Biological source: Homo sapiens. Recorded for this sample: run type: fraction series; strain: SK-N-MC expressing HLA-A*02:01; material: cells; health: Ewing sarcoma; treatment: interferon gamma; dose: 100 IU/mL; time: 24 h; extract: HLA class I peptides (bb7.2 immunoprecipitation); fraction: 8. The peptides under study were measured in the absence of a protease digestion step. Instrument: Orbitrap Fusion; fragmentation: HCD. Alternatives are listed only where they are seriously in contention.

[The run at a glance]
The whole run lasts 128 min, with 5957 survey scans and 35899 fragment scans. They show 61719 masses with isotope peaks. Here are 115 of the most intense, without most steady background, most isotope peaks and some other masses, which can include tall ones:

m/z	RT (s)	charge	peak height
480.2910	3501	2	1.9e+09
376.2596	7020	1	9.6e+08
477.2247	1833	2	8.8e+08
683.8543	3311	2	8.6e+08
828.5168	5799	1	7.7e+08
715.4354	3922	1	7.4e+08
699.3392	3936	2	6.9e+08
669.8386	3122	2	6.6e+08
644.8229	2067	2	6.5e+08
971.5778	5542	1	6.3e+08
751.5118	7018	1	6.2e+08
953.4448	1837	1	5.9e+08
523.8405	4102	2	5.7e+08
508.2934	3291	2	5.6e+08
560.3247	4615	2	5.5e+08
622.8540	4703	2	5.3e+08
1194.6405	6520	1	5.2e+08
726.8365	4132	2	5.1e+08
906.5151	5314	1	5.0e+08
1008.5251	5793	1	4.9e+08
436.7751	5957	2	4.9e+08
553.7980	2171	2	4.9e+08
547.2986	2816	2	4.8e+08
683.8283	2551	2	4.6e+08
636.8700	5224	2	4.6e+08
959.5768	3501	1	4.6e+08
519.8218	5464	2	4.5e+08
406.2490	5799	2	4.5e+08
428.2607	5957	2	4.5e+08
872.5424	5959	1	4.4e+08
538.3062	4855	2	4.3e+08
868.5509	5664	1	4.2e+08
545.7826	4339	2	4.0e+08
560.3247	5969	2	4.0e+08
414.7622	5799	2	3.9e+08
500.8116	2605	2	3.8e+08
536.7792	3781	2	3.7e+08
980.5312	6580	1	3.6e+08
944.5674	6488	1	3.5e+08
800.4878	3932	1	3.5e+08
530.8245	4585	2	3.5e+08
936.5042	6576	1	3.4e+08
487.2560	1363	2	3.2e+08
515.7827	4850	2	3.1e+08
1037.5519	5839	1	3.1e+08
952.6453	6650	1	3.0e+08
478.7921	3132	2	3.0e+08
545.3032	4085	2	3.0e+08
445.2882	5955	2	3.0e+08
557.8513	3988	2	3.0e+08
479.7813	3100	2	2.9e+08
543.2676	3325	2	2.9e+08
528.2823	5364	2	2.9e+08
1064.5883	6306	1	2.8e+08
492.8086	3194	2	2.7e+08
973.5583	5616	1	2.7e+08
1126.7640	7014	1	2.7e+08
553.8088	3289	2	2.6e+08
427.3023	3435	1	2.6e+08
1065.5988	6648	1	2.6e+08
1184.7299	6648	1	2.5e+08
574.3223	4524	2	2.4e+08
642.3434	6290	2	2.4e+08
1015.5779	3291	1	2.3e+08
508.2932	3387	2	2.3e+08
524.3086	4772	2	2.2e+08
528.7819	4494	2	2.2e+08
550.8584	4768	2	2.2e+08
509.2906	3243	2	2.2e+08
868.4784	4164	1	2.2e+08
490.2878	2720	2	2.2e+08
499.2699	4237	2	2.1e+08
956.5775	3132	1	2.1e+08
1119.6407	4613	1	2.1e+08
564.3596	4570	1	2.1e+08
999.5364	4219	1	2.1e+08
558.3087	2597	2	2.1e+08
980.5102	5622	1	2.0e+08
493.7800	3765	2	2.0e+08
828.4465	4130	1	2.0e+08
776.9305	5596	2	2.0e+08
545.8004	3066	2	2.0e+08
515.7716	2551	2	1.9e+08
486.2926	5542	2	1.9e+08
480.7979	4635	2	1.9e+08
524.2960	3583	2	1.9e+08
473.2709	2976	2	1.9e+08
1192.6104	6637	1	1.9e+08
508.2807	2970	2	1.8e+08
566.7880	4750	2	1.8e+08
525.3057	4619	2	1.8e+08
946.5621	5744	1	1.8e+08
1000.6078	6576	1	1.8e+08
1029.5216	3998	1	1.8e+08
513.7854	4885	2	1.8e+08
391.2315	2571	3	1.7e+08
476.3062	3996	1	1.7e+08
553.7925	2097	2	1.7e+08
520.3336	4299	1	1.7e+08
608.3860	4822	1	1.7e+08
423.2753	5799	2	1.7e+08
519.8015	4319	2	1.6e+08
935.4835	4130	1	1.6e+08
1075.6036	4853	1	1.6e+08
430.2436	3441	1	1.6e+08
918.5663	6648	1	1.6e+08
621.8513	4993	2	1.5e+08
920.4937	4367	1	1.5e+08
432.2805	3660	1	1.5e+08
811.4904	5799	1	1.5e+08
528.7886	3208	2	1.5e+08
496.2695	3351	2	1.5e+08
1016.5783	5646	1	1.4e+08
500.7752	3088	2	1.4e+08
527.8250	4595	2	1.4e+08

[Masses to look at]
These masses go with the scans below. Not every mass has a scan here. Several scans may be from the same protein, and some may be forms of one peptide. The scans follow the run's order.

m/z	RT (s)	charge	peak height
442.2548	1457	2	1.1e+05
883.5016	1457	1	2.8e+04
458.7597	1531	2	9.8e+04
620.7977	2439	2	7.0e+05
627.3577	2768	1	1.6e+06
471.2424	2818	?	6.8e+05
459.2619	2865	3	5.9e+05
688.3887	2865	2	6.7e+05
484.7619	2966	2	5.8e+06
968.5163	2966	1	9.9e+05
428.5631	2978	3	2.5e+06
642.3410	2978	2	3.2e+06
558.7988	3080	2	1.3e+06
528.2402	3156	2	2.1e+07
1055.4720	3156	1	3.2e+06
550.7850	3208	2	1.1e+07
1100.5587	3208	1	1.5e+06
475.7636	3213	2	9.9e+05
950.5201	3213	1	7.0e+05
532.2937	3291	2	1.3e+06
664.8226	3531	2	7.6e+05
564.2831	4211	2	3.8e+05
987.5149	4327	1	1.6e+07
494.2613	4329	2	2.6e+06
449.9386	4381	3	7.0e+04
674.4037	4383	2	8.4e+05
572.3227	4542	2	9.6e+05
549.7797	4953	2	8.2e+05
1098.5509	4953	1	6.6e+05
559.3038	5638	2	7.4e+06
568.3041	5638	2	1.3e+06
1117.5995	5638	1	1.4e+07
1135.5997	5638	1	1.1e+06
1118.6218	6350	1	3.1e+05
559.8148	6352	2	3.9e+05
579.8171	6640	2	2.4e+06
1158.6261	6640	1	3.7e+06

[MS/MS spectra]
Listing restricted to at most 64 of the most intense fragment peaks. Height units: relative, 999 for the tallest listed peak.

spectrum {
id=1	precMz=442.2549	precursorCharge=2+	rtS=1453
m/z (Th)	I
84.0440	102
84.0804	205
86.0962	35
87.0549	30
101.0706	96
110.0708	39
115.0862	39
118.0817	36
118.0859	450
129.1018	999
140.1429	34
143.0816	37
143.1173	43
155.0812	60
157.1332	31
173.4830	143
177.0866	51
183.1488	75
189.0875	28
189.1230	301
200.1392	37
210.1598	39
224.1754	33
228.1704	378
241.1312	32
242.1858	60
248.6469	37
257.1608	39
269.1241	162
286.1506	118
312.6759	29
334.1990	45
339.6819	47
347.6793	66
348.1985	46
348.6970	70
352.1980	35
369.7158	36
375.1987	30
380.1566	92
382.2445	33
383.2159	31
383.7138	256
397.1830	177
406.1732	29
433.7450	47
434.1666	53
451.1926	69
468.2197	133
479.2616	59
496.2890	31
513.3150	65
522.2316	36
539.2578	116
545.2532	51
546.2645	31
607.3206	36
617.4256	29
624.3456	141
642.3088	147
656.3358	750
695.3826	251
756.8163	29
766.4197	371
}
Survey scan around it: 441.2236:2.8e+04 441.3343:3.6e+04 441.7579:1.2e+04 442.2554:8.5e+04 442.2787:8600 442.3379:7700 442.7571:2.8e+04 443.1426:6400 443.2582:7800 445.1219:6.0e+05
Peptide: KVPGNQAAV
Posterior probability: 99%
From: Chromodomain-helicase-DNA-binding protein 8 (CHD8, Q9HCK8)
Peak assignments:
  84.0440 Imm-Q-NH3
  84.0804 Imm-K-NH3
  87.0549 Imm-N
  101.0706 Imm-Q
  115.0862 internal-AA-CO
  118.0859 y1
  143.0816 internal-AA
  155.0812 internal-PG
  189.1230 y2
  210.1598 b2-H2O
  228.1704 b2
  248.6469 b5++
  269.1241 internal-PGN
  312.6759 b6++
  339.6819 b7-NH3++
  348.1985 b7++
  375.1987 b8-NH3++
  382.2445 b4
  383.7138 b8++
  397.1830 internal-PGNQ
  468.2197 internal-PGNQA
  479.2616 b5-NH3
  496.2890 b5
  539.2578 internal-PGNQAA
  607.3206 b6-NH3
  624.3456 b6
  656.3358 y7
  695.3826 b7
  766.4197 b8

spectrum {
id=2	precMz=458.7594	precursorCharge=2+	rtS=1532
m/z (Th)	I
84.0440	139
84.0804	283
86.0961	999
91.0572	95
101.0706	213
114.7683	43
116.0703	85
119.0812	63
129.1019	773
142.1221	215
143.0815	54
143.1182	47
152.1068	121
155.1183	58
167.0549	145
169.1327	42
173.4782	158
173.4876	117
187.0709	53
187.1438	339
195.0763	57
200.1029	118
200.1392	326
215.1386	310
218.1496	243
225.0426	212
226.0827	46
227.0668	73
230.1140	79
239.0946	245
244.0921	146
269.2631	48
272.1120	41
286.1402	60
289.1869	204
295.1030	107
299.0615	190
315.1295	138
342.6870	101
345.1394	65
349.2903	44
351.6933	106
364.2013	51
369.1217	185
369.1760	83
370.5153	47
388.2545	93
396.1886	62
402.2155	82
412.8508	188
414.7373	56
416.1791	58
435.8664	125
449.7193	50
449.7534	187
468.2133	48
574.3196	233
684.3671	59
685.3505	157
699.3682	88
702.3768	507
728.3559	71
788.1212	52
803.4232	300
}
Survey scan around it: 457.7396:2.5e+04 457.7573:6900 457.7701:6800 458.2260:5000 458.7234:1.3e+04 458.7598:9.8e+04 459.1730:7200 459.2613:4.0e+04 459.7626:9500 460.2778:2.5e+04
Peptide: LTQDAVAKA
Posterior probability: 95%
From: RNA transcription, translation and transport factor protein (RTRAF, Q9Y224)
Peak assignments:
  84.0440 Imm-Q-NH3
  84.0804 Imm-K-NH3
  86.0961 Imm-L/I
  101.0706 Imm-Q
  187.0709 internal-DA
  187.1438 a2
  200.1392 y2-H2O
  215.1386 b2
  218.1496 y2
  230.1140 internal-TQ
  244.0921 internal-QD
  286.1402 internal-DAV
  289.1869 y3
  315.1295 internal-QDA
  342.6870 y7-H2O++
  345.1394 internal-TQD
  351.6933 y7++
  388.2545 y4
  402.2155 y8++
  416.1791 internal-TQDA
  449.7534 p-H2O++
  574.3196 y6
  684.3671 y7-H2O
  685.3505 y7-NH3
  699.3682 b7
  702.3768 y7
  803.4232 y8

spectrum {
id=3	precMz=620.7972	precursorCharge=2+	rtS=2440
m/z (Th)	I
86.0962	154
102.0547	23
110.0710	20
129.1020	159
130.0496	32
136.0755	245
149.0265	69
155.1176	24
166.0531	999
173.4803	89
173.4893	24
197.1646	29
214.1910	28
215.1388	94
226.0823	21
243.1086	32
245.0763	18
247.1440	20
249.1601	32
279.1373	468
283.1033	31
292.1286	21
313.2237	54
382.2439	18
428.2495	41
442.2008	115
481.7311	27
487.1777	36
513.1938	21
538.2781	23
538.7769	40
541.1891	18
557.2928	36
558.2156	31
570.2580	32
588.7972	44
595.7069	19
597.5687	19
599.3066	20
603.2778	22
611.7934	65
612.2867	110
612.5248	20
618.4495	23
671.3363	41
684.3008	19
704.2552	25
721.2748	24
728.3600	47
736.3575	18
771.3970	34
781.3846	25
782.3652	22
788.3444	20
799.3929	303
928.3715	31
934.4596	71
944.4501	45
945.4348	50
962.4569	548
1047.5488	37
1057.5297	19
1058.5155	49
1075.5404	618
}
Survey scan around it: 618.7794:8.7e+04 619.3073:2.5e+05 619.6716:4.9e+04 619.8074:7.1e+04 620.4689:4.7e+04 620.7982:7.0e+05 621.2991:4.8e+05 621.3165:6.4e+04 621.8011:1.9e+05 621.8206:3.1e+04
Peptide: KIADENGAYLM(+15.99)
Posterior probability: 99%
From: Serine hydroxymethyltransferase, cytosolic (SHMT1, P34896)
Peak assignments:
  86.0962 Imm-L/I
  102.0547 Imm-E
  136.0755 Imm-Y
  166.0531 y1
  214.1910 a2
  215.1388 y2-CH4SO
  243.1086 internal-NGA
  245.0763 internal-DE
  279.1373 y2
  292.1286 internal-GAY
  313.2237 b3
  428.2495 b4
  442.2008 y3
  481.7311 b9++
  538.2781 b10++
  557.2928 b5
  570.2580 y5
  588.7972 p-CH4SO++
  611.7934 p-H2O++
  612.2867 p-NH3++
  671.3363 b6
  684.3008 y6
  728.3600 b7
  771.3970 a8
  781.3846 b8-H2O
  782.3652 b8-NH3
  799.3929 b8
  928.3715 y8
  934.4596 a9
  944.4501 b9-H2O
  945.4348 b9-NH3
  962.4569 b9
  1047.5488 a10
  1057.5297 b10-H2O
  1058.5155 b10-NH3
  1075.5404 b10

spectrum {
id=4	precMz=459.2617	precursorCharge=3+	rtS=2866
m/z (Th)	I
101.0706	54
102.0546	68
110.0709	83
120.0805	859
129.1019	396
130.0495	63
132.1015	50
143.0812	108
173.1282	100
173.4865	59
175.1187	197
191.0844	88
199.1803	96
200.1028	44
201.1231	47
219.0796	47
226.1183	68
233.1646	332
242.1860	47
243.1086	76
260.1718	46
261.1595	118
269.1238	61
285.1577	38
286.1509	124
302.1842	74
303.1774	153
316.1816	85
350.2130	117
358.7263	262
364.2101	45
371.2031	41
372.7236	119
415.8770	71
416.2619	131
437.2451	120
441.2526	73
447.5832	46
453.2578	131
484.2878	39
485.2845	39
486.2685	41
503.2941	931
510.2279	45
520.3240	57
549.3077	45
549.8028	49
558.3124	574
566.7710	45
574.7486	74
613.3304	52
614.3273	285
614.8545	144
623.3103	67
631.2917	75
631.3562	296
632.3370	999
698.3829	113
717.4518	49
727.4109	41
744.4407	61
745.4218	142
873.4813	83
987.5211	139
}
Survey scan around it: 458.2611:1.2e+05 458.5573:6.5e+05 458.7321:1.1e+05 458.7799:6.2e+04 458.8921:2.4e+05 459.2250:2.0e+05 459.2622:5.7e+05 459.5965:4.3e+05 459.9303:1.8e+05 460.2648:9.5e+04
Peptide: FLKNQLESLQR
Posterior probability: 99%
From: SLC35A4 upstream open reading frame protein (SLC35A4, L0R6Q1)
Peak assignments:
  101.0706 Imm-Q
  102.0546 Imm-E
  120.0805 Imm-F
  173.1282 internal-SL-CO
  175.1187 y1
  201.1231 internal-SL
  233.1646 a2
  242.1860 internal-LK
  243.1086 internal-NQ
  261.1595 b2
  286.1509 y2-NH3
  303.1774 y2
  316.1816 b5++
  364.2101 b6-NH3++
  371.2031 internal-KNQ
  372.7236 b6++
  416.2619 y3
  437.2451 b7++
  453.2578 p-H2O+++
  484.2878 internal-LKNQ
  485.2845 b4-H2O
  486.2685 b4-NH3
  503.2941 b4
  549.3077 y9-H2O++
  549.8028 y9-NH3++
  558.3124 y9++
  614.3273 b5-NH3
  614.8545 y10++
  631.3562 b5
  632.3370 y5
  727.4109 b6-NH3
  744.4407 b6
  745.4218 y6
  873.4813 b7
  987.5211 y8

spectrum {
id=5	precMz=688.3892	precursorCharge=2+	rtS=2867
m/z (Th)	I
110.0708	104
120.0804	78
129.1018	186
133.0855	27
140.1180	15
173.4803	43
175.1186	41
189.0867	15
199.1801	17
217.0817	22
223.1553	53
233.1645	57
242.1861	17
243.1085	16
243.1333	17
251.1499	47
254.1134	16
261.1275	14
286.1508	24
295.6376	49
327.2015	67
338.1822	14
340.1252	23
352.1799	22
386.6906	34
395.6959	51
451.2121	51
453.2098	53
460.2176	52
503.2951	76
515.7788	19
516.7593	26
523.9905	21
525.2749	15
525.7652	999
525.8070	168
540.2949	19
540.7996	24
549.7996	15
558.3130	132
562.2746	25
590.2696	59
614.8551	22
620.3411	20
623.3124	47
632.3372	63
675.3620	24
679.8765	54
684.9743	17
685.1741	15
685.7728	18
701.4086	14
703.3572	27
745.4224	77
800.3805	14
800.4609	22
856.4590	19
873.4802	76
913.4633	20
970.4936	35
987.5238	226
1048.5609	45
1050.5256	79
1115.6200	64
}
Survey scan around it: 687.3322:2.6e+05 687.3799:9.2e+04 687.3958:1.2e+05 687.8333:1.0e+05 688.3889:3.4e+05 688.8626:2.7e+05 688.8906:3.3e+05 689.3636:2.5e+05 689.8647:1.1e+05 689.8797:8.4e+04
Same neutral mass as scan 4, in a different charge state and at about the same time. Recurring here: scan 4's b4, b7, y1, y5, y6, y8, y9++ and y10++.
Peptide: FLKNQLESLQR
Posterior probability: 99%
From: SLC35A4 upstream open reading frame protein (SLC35A4, L0R6Q1)
Peak assignments:
  120.0804 Imm-F
  175.1186 y1
  233.1645 a2
  286.1508 y2-NH3
  503.2951 b4
  549.7996 y9-NH3++
  558.3130 y9++
  614.8551 y10++
  632.3372 y5
  679.8765 p-NH3++
  745.4224 y6
  856.4590 b7-NH3
  873.4802 b7
  970.4936 y8-NH3
  987.5238 y8
  1115.6200 y9

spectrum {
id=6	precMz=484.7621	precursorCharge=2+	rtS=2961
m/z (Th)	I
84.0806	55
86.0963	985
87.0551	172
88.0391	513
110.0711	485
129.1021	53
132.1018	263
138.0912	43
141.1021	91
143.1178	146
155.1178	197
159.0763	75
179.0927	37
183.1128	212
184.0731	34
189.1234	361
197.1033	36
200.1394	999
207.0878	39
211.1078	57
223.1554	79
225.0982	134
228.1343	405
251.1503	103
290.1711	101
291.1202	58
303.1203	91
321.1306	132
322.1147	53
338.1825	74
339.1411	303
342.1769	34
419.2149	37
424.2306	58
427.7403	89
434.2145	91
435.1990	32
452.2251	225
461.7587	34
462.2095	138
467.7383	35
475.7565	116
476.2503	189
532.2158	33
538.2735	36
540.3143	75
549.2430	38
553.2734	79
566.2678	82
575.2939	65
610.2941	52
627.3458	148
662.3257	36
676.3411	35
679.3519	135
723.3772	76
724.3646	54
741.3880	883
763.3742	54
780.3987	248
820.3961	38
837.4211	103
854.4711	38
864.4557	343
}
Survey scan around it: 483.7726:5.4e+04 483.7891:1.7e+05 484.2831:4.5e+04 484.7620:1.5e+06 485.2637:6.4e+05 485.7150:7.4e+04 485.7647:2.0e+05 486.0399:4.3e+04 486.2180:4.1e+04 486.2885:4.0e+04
Peptide: NLNSHITGL
Posterior probability: 99%
From: Protein FAM200A (FAM200A, Q8TCP9)
Peak assignments:
  86.0963 Imm-L/I
  87.0551 a1
  110.0711 Imm-H
  132.1018 y1
  159.0763 internal-TG
  189.1234 y2
  197.1033 internal-SH-CO
  200.1394 a2
  207.0878 internal-SH-H2O
  211.1078 b2-NH3
  223.1554 internal-HI-CO
  225.0982 internal-SH
  228.1343 b2
  251.1503 internal-HI
  290.1711 y3
  321.1306 internal-NSH-H2O
  338.1825 internal-SHI
  339.1411 internal-NSH
  342.1769 b3
  419.2149 b8++
  427.7403 y8++
  452.2251 internal-LNSH
  475.7565 p-H2O++
  476.2503 p-NH3++
  538.2735 a5
  540.3143 y5
  549.2430 b5-NH3
  566.2678 b5
  627.3458 y6
  662.3257 b6-NH3
  679.3519 b6
  723.3772 y7-H2O
  724.3646 y7-NH3
  741.3880 y7
  763.3742 b7-NH3
  780.3987 b7
  820.3961 b8-NH3
  837.4211 b8
  854.4711 y8

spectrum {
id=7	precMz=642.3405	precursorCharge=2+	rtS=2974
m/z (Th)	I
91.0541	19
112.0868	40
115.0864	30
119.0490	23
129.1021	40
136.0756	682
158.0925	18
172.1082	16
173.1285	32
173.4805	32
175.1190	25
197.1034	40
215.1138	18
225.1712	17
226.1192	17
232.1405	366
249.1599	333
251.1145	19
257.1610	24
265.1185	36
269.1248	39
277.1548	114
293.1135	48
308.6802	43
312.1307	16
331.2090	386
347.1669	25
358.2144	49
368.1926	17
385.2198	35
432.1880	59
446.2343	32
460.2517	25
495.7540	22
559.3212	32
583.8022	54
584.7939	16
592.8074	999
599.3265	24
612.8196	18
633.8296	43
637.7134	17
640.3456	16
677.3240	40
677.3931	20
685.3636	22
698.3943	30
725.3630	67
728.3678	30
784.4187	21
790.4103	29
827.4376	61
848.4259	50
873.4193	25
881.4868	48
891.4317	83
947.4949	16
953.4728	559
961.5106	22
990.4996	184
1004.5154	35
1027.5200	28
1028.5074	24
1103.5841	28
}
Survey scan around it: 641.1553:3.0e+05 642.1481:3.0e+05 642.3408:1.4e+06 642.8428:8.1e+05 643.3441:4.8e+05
Peptide: YLYERIDGRV
Posterior probability: 99%
From: Chromodomain-helicase-DNA-binding protein 8 (CHD8, Q9HCK8) (or a close relative)
Peak assignments:
  112.0868 Imm-R-NH3
  136.0756 Imm-Y
  249.1599 a2
  257.1610 y2-NH3
  265.1185 internal-YE-CO
  277.1548 b2
  293.1135 internal-YE
  331.2090 y3
  358.2144 y6++
  385.2198 internal-RID
  446.2343 y4
  495.7540 y8-NH3++
  559.3212 y5
  583.8022 b9++
  633.8296 p-NH3++
  698.3943 y6-NH3
  725.3630 b5
  827.4376 y7-NH3
  953.4728 b7
  990.4996 y8-NH3
  1103.5841 y9-NH3

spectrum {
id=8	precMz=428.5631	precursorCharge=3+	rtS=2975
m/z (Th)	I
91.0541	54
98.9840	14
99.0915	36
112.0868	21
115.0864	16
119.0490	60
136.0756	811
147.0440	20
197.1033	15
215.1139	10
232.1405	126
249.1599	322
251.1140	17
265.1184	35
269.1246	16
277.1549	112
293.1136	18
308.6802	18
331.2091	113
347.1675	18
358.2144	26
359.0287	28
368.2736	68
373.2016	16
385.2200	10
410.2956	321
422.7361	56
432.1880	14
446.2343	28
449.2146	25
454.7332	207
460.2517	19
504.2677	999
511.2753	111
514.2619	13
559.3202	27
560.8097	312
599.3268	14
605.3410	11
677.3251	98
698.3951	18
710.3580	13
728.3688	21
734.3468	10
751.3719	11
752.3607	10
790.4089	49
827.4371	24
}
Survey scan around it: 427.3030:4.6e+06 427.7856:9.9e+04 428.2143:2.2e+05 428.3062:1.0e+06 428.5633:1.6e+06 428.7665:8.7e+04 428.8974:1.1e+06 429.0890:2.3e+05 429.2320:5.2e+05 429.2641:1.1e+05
Same neutral mass as scan 7, in a different charge state and at about the same time. The peaks in common include scan 7's b2, y3, y4, y5 and y6++.
Peptide: YLYERIDGRV
Posterior probability: 99%
From: Chromodomain-helicase-DNA-binding protein 8 (CHD8, Q9HCK8) (or a close relative)
Peak assignments:
  112.0868 Imm-R-NH3
  136.0756 Imm-Y
  249.1599 a2
  265.1184 internal-YE-CO
  277.1549 b2
  293.1136 internal-YE
  331.2091 y3
  358.2144 y6++
  385.2200 internal-RID
  422.7361 y7++
  446.2343 y4
  449.2146 internal-YER
  504.2677 y8++
  514.2619 internal-ERID
  559.3202 y5
  560.8097 y9++
  698.3951 y6-NH3
  827.4371 y7-NH3

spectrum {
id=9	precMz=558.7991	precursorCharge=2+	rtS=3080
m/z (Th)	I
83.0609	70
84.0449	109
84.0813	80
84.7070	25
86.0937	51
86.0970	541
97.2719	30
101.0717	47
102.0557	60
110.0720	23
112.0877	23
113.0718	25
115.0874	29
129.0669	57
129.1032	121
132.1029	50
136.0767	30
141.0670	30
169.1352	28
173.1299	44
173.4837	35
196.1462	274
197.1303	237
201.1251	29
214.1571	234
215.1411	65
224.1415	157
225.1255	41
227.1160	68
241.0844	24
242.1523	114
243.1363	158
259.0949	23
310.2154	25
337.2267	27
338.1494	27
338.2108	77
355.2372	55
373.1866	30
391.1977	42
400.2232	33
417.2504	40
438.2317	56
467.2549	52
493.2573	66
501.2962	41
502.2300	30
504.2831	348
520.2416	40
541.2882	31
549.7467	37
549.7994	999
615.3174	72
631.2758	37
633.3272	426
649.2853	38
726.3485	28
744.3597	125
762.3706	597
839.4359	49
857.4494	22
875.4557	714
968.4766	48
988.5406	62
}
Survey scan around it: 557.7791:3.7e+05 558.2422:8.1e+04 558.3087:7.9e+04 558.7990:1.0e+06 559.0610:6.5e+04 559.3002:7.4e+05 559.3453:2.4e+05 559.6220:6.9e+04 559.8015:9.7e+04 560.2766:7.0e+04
Peptide: QLLEESREL
Posterior probability: 99%
From: Coiled-coil domain-containing protein 121 (CCDC121, Q6ZUS5)
Peak assignments:
  84.0449 Imm-E-H2O
  86.0970 Imm-L/I
  101.0717 a1
  102.0557 Imm-E
  112.0877 Imm-R-NH3
  132.1029 y1
  214.1571 a2
  224.1415 b2-H2O
  225.1255 b2-NH3
  241.0844 internal-EE-H2O
  242.1523 b2
  243.1363 y2-H2O
  259.0949 internal-EE
  337.2267 b3-H2O
  338.2108 b3-NH3
  355.2372 b3
  373.1866 internal-ESR
  400.2232 y3-NH3
  417.2504 y3
  438.2317 y7++
  467.2549 b4-NH3
  493.2573 b8++
  502.2300 internal-EESR
  504.2831 y4
  549.7994 p-H2O++
  615.3174 y5-H2O
  633.3272 y5
  744.3597 y6-H2O
  762.3706 y6
  839.4359 b7-NH3
  857.4494 y7-H2O
  875.4557 y7
  968.4766 b8-NH3
  988.5406 y8

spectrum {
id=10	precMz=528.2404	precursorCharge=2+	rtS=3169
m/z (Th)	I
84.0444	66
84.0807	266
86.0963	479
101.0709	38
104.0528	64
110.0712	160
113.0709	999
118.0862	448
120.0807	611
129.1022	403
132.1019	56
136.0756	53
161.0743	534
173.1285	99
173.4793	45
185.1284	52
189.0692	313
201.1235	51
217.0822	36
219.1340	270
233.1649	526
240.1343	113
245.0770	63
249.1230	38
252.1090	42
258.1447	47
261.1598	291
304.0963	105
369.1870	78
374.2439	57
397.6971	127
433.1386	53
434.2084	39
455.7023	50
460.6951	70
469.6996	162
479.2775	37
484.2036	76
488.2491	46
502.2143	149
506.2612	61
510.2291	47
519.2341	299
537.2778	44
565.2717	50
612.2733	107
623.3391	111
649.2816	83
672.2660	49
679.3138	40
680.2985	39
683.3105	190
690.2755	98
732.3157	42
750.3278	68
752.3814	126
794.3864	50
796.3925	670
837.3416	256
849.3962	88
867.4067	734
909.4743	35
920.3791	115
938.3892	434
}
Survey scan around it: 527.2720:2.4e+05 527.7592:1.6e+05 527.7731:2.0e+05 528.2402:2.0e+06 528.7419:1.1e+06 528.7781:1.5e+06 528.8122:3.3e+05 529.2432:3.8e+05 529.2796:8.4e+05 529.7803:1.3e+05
Peptide: GMDEKEFTV
Posterior probability: 99%
From: Chromodomain-helicase-DNA-binding protein 8 (CHD8, Q9HCK8)
Peak assignments:
  84.0444 Imm-E-H2O
  84.0807 Imm-K-NH3
  104.0528 Imm-M
  118.0862 y1
  120.0807 Imm-F
  161.0743 a2
  189.0692 b2
  201.1235 y2-H2O
  217.0822 internal-DE-CO
  219.1340 y2
  240.1343 internal-EK-H2O
  245.0770 internal-DE
  249.1230 internal-FT
  258.1447 internal-EK
  304.0963 b3
  433.1386 b4
  434.2084 y7++
  460.6951 b8-H2O++
  469.6996 b8++
  502.2143 internal-DEKE
  506.2612 internal-KEFT
  519.2341 p-H2O++
  623.3391 y5
  672.2660 b6-H2O
  690.2755 b6
  752.3814 y6
  837.3416 b7
  849.3962 y7-H2O
  867.4067 y7
  920.3791 b8-H2O
  938.3892 b8
Likely also present: FILANEHNV (2+, m/z 528.78): b2 261.1598, y3 369.1870, b3 374.2439, y5 612.2733, y6 683.3105, y7 796.3925, y8 909.4743

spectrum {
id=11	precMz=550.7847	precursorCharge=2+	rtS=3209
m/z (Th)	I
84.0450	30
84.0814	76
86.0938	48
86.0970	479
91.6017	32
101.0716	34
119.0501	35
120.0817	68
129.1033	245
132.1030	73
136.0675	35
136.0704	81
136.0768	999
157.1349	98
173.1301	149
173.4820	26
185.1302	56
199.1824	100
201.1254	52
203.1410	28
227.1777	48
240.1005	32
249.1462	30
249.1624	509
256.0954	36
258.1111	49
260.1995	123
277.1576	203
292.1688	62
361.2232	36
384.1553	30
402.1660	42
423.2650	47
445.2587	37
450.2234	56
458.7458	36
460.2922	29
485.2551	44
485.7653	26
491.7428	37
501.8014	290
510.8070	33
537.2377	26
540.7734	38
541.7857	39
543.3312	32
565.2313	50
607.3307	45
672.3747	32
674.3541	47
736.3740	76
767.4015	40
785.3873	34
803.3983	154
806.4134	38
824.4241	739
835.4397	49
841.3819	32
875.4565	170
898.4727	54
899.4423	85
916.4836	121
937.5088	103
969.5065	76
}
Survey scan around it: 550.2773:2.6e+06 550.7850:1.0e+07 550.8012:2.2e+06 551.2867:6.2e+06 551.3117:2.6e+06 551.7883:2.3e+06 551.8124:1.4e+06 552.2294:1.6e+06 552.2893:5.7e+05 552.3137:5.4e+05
Peptide: YLGSEQYKL
Posterior probability: 99%
From: Transmembrane protein 126A (TMEM126A, Q9H061)
Peak assignments:
  84.0450 Imm-E-H2O
  84.0814 Imm-K-NH3
  86.0970 Imm-L/I
  101.0716 Imm-Q
  132.1030 y1
  136.0768 Imm-Y
  240.1005 internal-EQ-H2O
  249.1624 a2
  258.1111 internal-EQ
  260.1995 y2
  277.1576 b2
  292.1688 internal-YK
  402.1660 internal-GSEQ
  423.2650 y3
  541.7857 p-H2O++
  767.4015 y6
  806.4134 y7-H2O
  824.4241 y7
  841.3819 b7
  937.5088 y8
Likely also present: SLYEM(+15.99)VSRV (2+, m/z 550.28): b2 201.1254, y3 361.2232, y4 460.2922, y5 607.3307, y6 736.3740, y7 899.4423

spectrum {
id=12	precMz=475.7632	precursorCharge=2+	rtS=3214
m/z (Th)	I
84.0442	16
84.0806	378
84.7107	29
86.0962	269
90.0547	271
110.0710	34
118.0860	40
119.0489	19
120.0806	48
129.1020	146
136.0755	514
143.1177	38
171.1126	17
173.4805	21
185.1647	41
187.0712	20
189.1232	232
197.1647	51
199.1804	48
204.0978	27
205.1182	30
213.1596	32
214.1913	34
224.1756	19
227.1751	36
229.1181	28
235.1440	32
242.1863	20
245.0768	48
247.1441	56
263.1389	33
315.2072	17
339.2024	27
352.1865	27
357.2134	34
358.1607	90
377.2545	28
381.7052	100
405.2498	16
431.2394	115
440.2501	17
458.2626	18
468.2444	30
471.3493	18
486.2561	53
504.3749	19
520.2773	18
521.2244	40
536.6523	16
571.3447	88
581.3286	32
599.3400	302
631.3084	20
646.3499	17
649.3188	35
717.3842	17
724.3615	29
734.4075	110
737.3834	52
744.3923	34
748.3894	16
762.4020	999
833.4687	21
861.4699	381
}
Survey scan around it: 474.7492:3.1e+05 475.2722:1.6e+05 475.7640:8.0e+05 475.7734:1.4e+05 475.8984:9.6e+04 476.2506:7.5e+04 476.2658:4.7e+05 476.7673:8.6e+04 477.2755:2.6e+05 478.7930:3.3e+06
Peptide: KLDEIYVA
Posterior probability: 95%
From: Heterogeneous nuclear ribonucleoprotein Q (SYNCRIP, O60506)
Peak assignments:
  84.0442 Imm-E-H2O
  84.0806 Imm-K-NH3
  86.0962 Imm-L/I
  90.0547 y1
  136.0755 Imm-Y
  171.1126 y2-H2O
  189.1232 y2
  214.1913 a2
  224.1756 b2-H2O
  229.1181 internal-LD
  235.1440 internal-YV-CO
  242.1863 b2
  245.0768 internal-DE
  263.1389 internal-YV
  339.2024 b3-H2O
  352.1865 y3
  357.2134 b3
  358.1607 internal-LDE
  381.7052 b6++
  431.2394 b7++
  458.2626 a4
  468.2444 b4-H2O
  486.2561 b4
  521.2244 internal-DEIY
  571.3447 a5
  581.3286 b5-H2O
  599.3400 b5
  734.4075 a6
  744.3923 b6-H2O
  762.4020 b6
  861.4699 b7

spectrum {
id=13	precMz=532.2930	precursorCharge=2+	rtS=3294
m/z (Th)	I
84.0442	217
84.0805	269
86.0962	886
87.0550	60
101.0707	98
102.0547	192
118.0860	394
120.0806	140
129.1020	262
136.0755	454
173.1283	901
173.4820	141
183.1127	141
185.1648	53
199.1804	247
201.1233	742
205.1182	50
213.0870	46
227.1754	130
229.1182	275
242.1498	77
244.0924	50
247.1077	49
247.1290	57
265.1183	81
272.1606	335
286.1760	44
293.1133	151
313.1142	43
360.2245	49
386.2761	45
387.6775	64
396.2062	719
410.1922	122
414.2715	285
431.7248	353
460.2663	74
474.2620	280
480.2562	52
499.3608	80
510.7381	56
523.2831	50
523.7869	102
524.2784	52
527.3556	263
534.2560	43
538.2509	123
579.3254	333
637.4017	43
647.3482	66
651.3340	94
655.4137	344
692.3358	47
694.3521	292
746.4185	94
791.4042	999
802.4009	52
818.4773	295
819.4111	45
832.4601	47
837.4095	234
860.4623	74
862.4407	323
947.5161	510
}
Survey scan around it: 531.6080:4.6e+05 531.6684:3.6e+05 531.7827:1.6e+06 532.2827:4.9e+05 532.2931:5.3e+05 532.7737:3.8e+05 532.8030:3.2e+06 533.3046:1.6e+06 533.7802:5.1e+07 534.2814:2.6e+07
Peptide: LLDQSFKNV
Posterior probability: 95%
From: TIMELESS-interacting protein (TIPIN, Q9BVW5)
Peak assignments:
  84.0442 Imm-Q-NH3
  84.0805 Imm-K-NH3
  86.0962 Imm-L/I
  87.0550 Imm-N
  101.0707 Imm-Q
  118.0860 y1
  120.0806 Imm-F
  199.1804 a2
  227.1754 b2
  360.2245 y3
  523.2831 p-H2O++
  832.4601 b7
  837.4095 y7
Likely also present: KTAIIQYEV (2+, m/z 532.80): y2 247.1290, y3 410.1922, b4 414.2715, b5 527.3556, y4 538.2509, y5 651.3340, b6 655.4137, b7 818.4773, b8 947.5161

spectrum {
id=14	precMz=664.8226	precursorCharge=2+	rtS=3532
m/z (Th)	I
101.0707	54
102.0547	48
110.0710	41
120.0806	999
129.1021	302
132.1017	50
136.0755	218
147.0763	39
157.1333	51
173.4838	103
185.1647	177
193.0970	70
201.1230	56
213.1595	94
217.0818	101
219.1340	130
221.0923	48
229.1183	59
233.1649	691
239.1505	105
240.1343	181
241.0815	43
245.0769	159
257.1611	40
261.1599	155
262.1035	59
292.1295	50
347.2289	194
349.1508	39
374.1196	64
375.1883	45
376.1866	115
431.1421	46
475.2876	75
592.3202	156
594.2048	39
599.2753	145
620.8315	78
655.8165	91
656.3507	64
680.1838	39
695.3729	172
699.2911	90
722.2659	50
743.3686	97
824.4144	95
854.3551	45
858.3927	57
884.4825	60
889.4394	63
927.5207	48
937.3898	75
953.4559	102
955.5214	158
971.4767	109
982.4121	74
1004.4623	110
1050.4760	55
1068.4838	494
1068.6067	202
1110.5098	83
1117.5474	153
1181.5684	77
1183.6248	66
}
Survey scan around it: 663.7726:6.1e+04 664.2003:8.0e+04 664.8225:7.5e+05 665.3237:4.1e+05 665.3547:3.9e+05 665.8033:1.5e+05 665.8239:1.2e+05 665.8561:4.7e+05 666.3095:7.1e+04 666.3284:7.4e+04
Peptide: FLDEEGYQKSL
Posterior probability: 99%
From: A-kinase anchor protein 11 (AKAP11, Q9UKA4)
Peak assignments:
  101.0707 Imm-Q
  102.0547 Imm-E
  120.0806 Imm-F
  132.1017 y1
  136.0755 Imm-Y
  193.0970 internal-GY-CO
  201.1230 y2-H2O
  217.0818 internal-DE-CO
  219.1340 y2
  221.0923 internal-GY
  229.1183 internal-LD
  233.1649 a2
  245.0769 internal-DE
  257.1611 internal-QK
  261.1599 b2
  292.1295 internal-YQ
  347.2289 y3
  349.1508 internal-GYQ
  374.1196 internal-DEE
  376.1866 b3
  431.1421 internal-DEEG
  475.2876 y4
  599.2753 b10++
  655.8165 p-H2O++
  695.3729 y6
  824.4144 y7
  854.3551 b7
  953.4559 y8
  982.4121 b8
  1050.4760 y9-H2O
  1068.4838 y9
  1110.5098 b9
  1181.5684 y10

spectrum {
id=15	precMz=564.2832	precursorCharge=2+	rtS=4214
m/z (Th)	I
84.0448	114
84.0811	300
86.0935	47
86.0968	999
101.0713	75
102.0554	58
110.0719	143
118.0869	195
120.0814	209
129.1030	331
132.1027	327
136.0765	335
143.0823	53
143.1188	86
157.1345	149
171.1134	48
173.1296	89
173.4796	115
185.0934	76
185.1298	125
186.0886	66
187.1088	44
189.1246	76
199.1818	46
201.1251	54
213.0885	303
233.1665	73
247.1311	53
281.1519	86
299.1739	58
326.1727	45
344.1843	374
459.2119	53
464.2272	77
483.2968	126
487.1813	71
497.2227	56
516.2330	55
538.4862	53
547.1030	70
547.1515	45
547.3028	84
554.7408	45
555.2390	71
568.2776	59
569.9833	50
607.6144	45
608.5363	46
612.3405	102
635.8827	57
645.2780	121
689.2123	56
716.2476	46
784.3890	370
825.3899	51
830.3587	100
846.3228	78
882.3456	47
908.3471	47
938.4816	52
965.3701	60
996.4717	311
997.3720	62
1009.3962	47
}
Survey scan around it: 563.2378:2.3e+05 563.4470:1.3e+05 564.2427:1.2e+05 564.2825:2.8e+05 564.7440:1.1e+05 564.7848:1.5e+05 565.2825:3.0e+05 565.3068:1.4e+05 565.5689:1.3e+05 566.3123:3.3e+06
Peptide: ALIGQEGDPDL
Posterior probability: 99%
From: General transcription factor 3C polypeptide 1 (GTF3C1, Q12789)
Peak assignments:
  84.0448 Imm-E-H2O
  86.0968 Imm-L/I
  101.0713 Imm-Q
  102.0554 Imm-E
  132.1027 y1
  143.1188 internal-IG-CO
  157.1345 a2
  171.1134 internal-IG
  185.0934 internal-DP-CO
  185.1298 b2
  186.0886 internal-GQ
  213.0885 internal-DP
  247.1311 y2
  299.1739 internal-IGQ
  326.1727 y3-H2O
  344.1843 y3
  459.2119 y4
  483.2968 b5
  516.2330 y5
  612.3405 b6
  645.2780 y6
  784.3890 b8
  830.3587 y8
  996.4717 b10

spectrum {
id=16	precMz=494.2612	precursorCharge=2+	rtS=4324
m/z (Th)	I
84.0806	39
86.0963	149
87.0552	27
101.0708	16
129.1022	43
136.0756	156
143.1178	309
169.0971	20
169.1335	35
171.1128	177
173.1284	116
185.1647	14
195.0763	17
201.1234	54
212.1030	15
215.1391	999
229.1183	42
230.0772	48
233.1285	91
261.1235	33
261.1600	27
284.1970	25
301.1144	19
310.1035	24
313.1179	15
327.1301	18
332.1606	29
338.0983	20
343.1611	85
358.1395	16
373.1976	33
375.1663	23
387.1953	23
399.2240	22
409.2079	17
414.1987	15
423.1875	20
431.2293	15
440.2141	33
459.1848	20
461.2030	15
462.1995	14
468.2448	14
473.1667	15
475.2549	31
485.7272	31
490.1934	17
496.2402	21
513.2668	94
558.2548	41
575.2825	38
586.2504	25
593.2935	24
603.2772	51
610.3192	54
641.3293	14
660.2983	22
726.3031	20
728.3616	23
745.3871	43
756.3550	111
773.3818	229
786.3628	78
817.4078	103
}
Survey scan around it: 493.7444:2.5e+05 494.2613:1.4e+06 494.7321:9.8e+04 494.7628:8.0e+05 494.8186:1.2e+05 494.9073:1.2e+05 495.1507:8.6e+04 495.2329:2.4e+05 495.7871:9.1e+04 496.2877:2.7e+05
Peptide: AVLDNPYPV
Posterior probability: 99%
From: Glutathione synthetase (GSS, P48637)
Peak assignments:
  86.0963 Imm-L/I
  87.0552 Imm-N
  136.0756 Imm-Y
  143.1178 a2
  171.1128 b2
  201.1234 internal-LD-CO
  212.1030 internal-NP
  215.1391 y2
  229.1183 internal-LD
  230.0772 internal-DN
  233.1285 internal-PY-CO
  261.1235 internal-PY
  284.1970 b3
  327.1301 internal-DNP
  343.1611 internal-LDN
  375.1663 internal-NPY
  399.2240 b4
  440.2141 internal-LDNP
  475.2549 y4
  490.1934 internal-DNPY
  496.2402 b5-NH3
  513.2668 b5
  593.2935 b6-NH3
  610.3192 b6
  745.3871 a7
  756.3550 b7-NH3
  773.3818 b7
  817.4078 y7

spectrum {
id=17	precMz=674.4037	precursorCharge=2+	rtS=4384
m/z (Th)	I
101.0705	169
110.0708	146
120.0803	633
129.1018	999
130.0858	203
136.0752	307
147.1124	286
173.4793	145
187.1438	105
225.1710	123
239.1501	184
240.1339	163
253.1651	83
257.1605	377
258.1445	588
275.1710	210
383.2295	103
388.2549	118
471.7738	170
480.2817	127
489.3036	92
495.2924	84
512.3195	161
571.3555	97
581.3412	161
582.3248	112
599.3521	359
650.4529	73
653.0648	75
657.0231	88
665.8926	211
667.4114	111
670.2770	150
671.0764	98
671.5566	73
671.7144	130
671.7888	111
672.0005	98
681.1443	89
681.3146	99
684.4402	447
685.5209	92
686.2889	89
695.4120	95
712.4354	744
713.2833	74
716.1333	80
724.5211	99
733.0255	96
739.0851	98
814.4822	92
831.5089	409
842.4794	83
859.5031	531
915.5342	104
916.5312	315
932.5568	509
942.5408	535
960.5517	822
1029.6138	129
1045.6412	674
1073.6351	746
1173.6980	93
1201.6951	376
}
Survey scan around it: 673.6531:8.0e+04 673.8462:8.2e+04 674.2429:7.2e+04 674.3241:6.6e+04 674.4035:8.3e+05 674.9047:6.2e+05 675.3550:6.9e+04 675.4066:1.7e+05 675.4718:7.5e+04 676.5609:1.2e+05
Peptide: RLIESLFTIQK
Posterior probability: 99%
From: General transcription factor 3C polypeptide 1 (GTF3C1, Q12789)
Peak assignments:
  101.0705 Imm-Q
  120.0803 Imm-F
  129.1018 y1-H2O
  130.0858 y1-NH3
  147.1124 y1
  253.1651 b2-NH3
  257.1605 y2-H2O
  258.1445 y2-NH3
  275.1710 y2
  388.2549 y3
  471.7738 b8-H2O++
  489.3036 y4
  495.2924 b4-NH3
  512.3195 b4
  571.3555 a5
  581.3412 b5-H2O
  582.3248 b5-NH3
  599.3521 b5
  665.8926 p-NH3++
  684.4402 a6
  695.4120 b6-NH3
  712.4354 b6
  831.5089 a7
  842.4794 b7-NH3
  859.5031 b7
  932.5568 a8
  942.5408 b8-H2O
  960.5517 b8
  1045.6412 a9
  1073.6351 b9
  1173.6980 y10-H2O
  1201.6951 b10

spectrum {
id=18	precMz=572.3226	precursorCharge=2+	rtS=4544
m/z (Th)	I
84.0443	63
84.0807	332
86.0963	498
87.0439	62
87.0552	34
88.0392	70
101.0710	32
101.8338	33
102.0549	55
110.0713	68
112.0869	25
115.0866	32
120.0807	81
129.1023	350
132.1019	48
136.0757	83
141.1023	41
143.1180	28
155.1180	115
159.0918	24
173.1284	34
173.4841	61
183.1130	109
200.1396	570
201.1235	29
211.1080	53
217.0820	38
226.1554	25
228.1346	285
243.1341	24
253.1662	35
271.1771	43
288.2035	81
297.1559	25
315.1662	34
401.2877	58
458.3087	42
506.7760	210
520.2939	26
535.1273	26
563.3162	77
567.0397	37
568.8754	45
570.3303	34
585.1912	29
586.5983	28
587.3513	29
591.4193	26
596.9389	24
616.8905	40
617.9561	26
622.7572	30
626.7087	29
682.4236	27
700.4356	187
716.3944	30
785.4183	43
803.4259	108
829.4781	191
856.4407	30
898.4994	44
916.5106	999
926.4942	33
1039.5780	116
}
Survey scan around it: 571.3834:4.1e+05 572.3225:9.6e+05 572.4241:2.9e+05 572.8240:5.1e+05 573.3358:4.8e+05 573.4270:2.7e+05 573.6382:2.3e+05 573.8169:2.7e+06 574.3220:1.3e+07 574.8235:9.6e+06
Peptide: NLSEEGLLRL
Posterior probability: 99%
From: General transcription factor 3C polypeptide 1 (GTF3C1, Q12789)
Peak assignments:
  84.0443 Imm-E-H2O
  86.0963 Imm-L/I
  87.0552 a1
  102.0549 Imm-E
  112.0869 Imm-R-NH3
  132.1019 y1
  173.1284 internal-LS-CO
  183.1130 internal-LS-H2O
  200.1396 a2
  201.1235 internal-LS
  211.1080 b2-NH3
  217.0820 internal-SE
  228.1346 b2
  271.1771 y2-NH3
  288.2035 y2
  297.1559 b3-H2O
  315.1662 b3
  401.2877 y3
  506.7760 b9++
  563.3162 p-H2O++
  682.4236 y6-H2O
  700.4356 y6
  829.4781 y7
  856.4407 b8
  898.4994 y8-H2O
  916.5106 y8

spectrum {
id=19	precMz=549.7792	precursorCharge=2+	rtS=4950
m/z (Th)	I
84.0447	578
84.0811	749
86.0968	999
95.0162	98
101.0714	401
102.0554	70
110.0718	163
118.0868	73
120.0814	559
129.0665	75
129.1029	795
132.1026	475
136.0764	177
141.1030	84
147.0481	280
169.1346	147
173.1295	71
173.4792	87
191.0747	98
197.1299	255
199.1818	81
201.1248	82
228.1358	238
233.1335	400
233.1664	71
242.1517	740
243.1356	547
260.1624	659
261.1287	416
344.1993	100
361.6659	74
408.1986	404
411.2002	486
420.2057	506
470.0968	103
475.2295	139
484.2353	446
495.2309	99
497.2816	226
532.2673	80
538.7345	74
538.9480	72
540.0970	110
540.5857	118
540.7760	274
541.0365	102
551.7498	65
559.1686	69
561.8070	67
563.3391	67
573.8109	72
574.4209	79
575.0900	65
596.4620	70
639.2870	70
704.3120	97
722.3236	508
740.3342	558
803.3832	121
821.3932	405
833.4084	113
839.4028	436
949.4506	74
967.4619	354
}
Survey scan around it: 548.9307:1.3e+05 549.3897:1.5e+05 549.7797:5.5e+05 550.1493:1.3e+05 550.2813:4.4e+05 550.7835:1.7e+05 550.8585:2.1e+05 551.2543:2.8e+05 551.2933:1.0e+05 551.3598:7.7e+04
Peptide: M(+15.99)LFSSGTVQL
Posterior probability: 99%
From: PHD finger protein 6 (PHF6, Q8IWS0)
Peak assignments:
  84.0447 Imm-Q-NH3
  86.0968 Imm-L/I
  101.0714 Imm-Q
  120.0814 Imm-F
  132.1026 y1
  173.1295 internal-TV-CO
  197.1299 b2-CH4SO
  201.1248 internal-TV
  228.1358 internal-VQ
  233.1335 a2
  242.1517 y2-H2O
  243.1356 y2-NH3
  260.1624 y2
  261.1287 b2
  344.1993 b3-CH4SO
  408.1986 b3
  495.2309 b4
  540.7760 p-H2O++
  639.2870 b6
  722.3236 b7-H2O
  740.3342 b7
  821.3932 b8-H2O
  839.4028 b8
  949.4506 b9-H2O
  967.4619 b9

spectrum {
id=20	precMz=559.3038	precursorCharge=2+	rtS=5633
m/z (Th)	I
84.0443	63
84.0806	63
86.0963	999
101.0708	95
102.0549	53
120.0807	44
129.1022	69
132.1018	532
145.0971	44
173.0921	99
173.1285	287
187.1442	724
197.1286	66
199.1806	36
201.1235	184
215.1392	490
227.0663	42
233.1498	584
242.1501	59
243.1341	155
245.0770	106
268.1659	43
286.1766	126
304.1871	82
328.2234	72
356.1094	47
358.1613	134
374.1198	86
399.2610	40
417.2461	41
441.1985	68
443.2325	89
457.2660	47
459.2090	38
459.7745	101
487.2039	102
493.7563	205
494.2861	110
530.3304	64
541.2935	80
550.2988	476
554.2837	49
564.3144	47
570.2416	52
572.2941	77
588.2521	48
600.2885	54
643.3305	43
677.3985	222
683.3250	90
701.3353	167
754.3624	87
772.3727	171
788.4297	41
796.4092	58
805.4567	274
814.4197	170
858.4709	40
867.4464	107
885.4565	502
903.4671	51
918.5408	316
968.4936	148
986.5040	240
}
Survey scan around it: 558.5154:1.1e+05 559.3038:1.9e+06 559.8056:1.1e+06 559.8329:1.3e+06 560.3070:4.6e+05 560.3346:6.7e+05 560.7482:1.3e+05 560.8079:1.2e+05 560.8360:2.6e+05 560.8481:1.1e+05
Peptide: TLIEDEIATI
Posterior probability: 99%
From: Serine/threonine-protein kinase 3 (STK3, Q13188)
Peak assignments:
  84.0443 Imm-E-H2O
  86.0963 Imm-L/I
  102.0549 Imm-E
  132.1018 y1
  145.0971 internal-AT-CO
  173.0921 internal-AT
  187.1442 a2
  197.1286 b2-H2O
  215.1392 b2
  227.0663 internal-ED-H2O
  233.1498 y2
  243.1341 internal-IE
  245.0770 internal-ED
  286.1766 y3-H2O
  304.1871 y3
  328.2234 b3
  356.1094 internal-EDE-H2O
  358.1613 internal-IED
  374.1198 internal-EDE
  399.2610 y4-H2O
  457.2660 b4
  487.2039 internal-IEDE
  550.2988 p-H2O++
  554.2837 b5-H2O
  572.2941 b5
  643.3305 y6-H2O
  683.3250 b6-H2O
  701.3353 b6
  772.3727 y7-H2O
  796.4092 b7-H2O
  814.4197 b7
  867.4464 b8-H2O
  885.4565 b8
  903.4671 y8
  968.4936 b9-H2O
  986.5040 b9
Likely also present: TVIQFLERI (2+, m/z 559.83): b2 201.1235, y3 417.2461, y4 530.3304, y5 677.3985, y6 805.4567, y7 918.5408

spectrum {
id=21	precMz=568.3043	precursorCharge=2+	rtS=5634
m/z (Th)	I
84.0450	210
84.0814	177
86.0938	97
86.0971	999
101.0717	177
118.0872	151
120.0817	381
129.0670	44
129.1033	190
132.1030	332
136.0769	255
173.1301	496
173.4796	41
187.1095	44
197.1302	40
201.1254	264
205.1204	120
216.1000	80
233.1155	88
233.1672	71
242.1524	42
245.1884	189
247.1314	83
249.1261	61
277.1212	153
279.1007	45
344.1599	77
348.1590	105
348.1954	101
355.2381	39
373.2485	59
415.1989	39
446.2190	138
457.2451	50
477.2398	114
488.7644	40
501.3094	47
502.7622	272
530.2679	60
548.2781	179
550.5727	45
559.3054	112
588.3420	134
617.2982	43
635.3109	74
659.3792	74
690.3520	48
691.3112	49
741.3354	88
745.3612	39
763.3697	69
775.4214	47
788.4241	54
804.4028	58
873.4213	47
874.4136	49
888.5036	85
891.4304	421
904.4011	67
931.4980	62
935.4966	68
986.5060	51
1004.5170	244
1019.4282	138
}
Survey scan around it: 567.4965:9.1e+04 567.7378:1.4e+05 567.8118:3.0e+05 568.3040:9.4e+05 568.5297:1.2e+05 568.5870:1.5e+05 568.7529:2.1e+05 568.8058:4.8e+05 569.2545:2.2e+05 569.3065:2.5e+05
Peptide: SLFEASQQLL
Posterior probability: 99%
From: Structural maintenance of chromosomes flexible hinge domain-containing protein 1 (SMCHD1, A6NHR9)
Peak assignments:
  84.0450 Imm-E-H2O
  86.0971 Imm-L/I
  101.0717 Imm-Q
  120.0817 Imm-F
  132.1030 y1
  173.1301 a2
  201.1254 b2
  216.1000 internal-SQ
  242.1524 internal-QL
  245.1884 y2
  249.1261 internal-FE-CO
  277.1212 internal-FE
  344.1599 internal-SQQ
  348.1590 internal-FEA
  348.1954 b3
  355.2381 y3-H2O
  373.2485 y3
  415.1989 internal-ASQQ
  457.2451 internal-SQQL
  477.2398 b4
  501.3094 y4
  530.2679 b5-H2O
  548.2781 b5
  559.3054 p-H2O++
  588.3420 y5
  617.2982 b6-H2O
  635.3109 b6
  659.3792 y6
  745.3612 b7-H2O
  763.3697 b7
  788.4241 y7
  873.4213 b8-H2O
  891.4304 b8
  935.4966 y8
  986.5060 b9-H2O
  1004.5170 b9

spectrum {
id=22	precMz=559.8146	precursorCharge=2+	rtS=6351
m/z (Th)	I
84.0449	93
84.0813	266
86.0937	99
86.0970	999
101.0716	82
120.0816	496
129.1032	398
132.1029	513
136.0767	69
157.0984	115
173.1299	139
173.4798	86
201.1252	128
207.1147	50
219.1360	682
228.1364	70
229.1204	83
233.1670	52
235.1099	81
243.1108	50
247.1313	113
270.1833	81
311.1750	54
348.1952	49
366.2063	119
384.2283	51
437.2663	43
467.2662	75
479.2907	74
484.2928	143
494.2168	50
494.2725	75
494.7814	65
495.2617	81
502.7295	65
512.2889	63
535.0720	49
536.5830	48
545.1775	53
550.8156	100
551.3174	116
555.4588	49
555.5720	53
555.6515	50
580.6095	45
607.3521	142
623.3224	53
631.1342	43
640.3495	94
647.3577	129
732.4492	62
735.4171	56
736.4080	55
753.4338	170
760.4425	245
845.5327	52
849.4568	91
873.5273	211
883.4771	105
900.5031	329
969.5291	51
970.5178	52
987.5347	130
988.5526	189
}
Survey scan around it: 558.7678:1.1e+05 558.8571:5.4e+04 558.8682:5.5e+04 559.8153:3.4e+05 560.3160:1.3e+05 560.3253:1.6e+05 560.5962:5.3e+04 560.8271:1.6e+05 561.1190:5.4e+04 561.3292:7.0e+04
Peptide: GVLNGAQLFSL
Posterior probability: 99%
From: Epidermal growth factor receptor kinase substrate 8 (EPS8, Q12929)
Peak assignments:
  84.0449 Imm-Q-NH3
  86.0970 Imm-L/I
  101.0716 Imm-Q
  120.0816 Imm-F
  129.1032 a2
  132.1029 y1
  157.0984 b2
  201.1252 y2-H2O
  207.1147 internal-FS-CO
  219.1360 y2
  228.1364 internal-LN
  235.1099 internal-FS
  243.1108 internal-NGA
  270.1833 b3
  348.1952 y3-H2O
  366.2063 y3
  384.2283 b4
  479.2907 y4
  484.2928 a6
  494.2725 b6-H2O
  495.2617 b6-NH3
  512.2889 b6
  550.8156 p-H2O++
  551.3174 p-H2O++ isotope
  607.3521 y5
  623.3224 b7-NH3
  640.3495 b7
  735.4171 y7
  736.4080 b8-NH3
  753.4338 b8
  849.4568 y8
  883.4771 b9-NH3
  900.5031 b9
  969.5291 b10-H2O
  970.5178 b10-NH3
  987.5347 b10

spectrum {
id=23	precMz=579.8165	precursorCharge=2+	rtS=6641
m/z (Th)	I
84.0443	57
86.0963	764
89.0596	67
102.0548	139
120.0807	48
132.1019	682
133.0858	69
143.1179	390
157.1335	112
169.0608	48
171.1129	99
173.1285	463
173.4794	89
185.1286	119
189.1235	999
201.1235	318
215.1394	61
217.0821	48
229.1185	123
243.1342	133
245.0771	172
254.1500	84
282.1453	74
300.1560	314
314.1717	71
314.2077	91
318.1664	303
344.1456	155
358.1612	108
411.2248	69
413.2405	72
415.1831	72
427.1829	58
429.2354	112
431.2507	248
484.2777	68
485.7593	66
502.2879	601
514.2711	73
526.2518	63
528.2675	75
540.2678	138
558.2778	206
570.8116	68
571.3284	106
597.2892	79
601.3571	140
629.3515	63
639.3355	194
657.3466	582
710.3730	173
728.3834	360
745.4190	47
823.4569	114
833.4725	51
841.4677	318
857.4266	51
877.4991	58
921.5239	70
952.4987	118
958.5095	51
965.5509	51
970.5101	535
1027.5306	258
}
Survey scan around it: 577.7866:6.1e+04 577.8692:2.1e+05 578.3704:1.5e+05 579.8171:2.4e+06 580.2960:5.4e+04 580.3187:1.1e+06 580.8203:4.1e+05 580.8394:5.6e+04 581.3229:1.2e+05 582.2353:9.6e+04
Peptide: SLLDEVALEGL
Posterior probability: 99%
From: General transcription factor 3C polypeptide 1 (GTF3C1, Q12789)
Peak assignments:
  84.0443 Imm-E-H2O
  86.0963 Imm-L/I
  102.0548 Imm-E
  132.1019 y1
  157.1335 internal-AL-CO
  171.1129 y2-H2O
  173.1285 a2
  185.1286 internal-AL
  189.1235 y2
  201.1235 b2
  215.1394 internal-LE-CO
  217.0821 internal-DE-CO
  229.1185 internal-LD
  243.1342 internal-LE
  245.0771 internal-DE
  300.1560 y3-H2O
  314.1717 internal-ALE
  314.2077 b3
  318.1664 y3
  344.1456 internal-DEV
  358.1612 internal-LDE
  411.2248 b4-H2O
  413.2405 y4-H2O
  415.1831 internal-DEVA
  429.2354 b4
  431.2507 y4
  484.2777 y5-H2O
  502.2879 y5
  540.2678 b5-H2O
  558.2778 b5
  570.8116 p-H2O++
  601.3571 y6
  629.3515 a6
  639.3355 b6-H2O
  657.3466 b6
  710.3730 b7-H2O
  728.3834 b7
  823.4569 b8-H2O
  841.4677 b8
  952.4987 b9-H2O
  958.5095 y9
  970.5101 b9
  1027.5306 b10

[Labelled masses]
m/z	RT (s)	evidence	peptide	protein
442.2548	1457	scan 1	KVPGNQAAV	CHD8
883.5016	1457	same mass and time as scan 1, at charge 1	KVPGNQAAV	CHD8
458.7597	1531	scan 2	LTQDAVAKA	RTRAF
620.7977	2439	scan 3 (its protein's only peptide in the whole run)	KIADENGAYLM(+15.99)	SHMT1 (rests on one peptide)
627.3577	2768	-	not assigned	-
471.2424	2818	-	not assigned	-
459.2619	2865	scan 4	FLKNQLESLQR	SLC35A4
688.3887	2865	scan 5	FLKNQLESLQR	SLC35A4
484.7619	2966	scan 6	NLNSHITGL	FAM200A
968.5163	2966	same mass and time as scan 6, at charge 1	NLNSHITGL	FAM200A
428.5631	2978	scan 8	YLYERIDGRV	CHD8 (or a close relative)
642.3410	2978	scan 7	YLYERIDGRV	CHD8 (or a close relative)
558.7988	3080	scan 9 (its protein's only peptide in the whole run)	QLLEESREL	CCDC121 (rests on one peptide)
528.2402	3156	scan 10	GMDEKEFTV	CHD8
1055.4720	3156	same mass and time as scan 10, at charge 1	GMDEKEFTV	CHD8
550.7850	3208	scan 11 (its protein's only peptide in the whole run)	YLGSEQYKL	TMEM126A (rests on one peptide)
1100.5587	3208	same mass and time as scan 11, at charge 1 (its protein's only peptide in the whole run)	YLGSEQYKL	TMEM126A (rests on one peptide)
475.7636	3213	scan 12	KLDEIYVA	SYNCRIP
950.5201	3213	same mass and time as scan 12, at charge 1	KLDEIYVA	SYNCRIP
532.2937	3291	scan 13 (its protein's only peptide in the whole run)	LLDQSFKNV	TIPIN (rests on one peptide)
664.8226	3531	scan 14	FLDEEGYQKSL	AKAP11
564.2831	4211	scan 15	ALIGQEGDPDL	GTF3C1
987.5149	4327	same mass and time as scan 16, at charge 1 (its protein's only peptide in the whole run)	AVLDNPYPV	GSS (rests on one peptide)
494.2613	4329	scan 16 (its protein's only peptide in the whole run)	AVLDNPYPV	GSS (rests on one peptide)
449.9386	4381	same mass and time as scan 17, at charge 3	RLIESLFTIQK	GTF3C1
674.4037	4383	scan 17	RLIESLFTIQK	GTF3C1
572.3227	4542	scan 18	NLSEEGLLRL	GTF3C1
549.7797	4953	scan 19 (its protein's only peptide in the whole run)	M(+15.99)LFSSGTVQL	PHF6 (rests on one peptide)
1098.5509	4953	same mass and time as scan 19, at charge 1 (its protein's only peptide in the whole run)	M(+15.99)LFSSGTVQL	PHF6 (rests on one peptide)
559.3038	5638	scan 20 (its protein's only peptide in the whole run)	TLIEDEIATI	STK3 (rests on one peptide)
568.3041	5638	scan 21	SLFEASQQLL	SMCHD1
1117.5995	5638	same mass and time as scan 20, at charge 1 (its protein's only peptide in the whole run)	TLIEDEIATI	STK3 (rests on one peptide)
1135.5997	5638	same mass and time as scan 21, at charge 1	SLFEASQQLL	SMCHD1
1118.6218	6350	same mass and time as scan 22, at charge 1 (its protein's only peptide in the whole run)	GVLNGAQLFSL	EPS8 (rests on one peptide)
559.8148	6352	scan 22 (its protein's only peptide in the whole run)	GVLNGAQLFSL	EPS8 (rests on one peptide)
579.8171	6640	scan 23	SLLDEVALEGL	GTF3C1
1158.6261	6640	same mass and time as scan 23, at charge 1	SLLDEVALEGL	GTF3C1

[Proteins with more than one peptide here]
- Scans 1, 7, 8 and 10: 3 peptides of Chromodomain-helicase-DNA-binding protein 8 (CHD8, Q9HCK8). These scans cover residues 227-235, 1174-1183 and 2245-2253 of its 2581 residues. 1 of the peptides could also come from a close relative.
- Scans 15, 17, 18 and 23: 4 peptides of General transcription factor 3C polypeptide 1 (GTF3C1, Q12789). These scans cover residues 6-16, 161-171, 629-639 and 665-674 of its 2109 residues.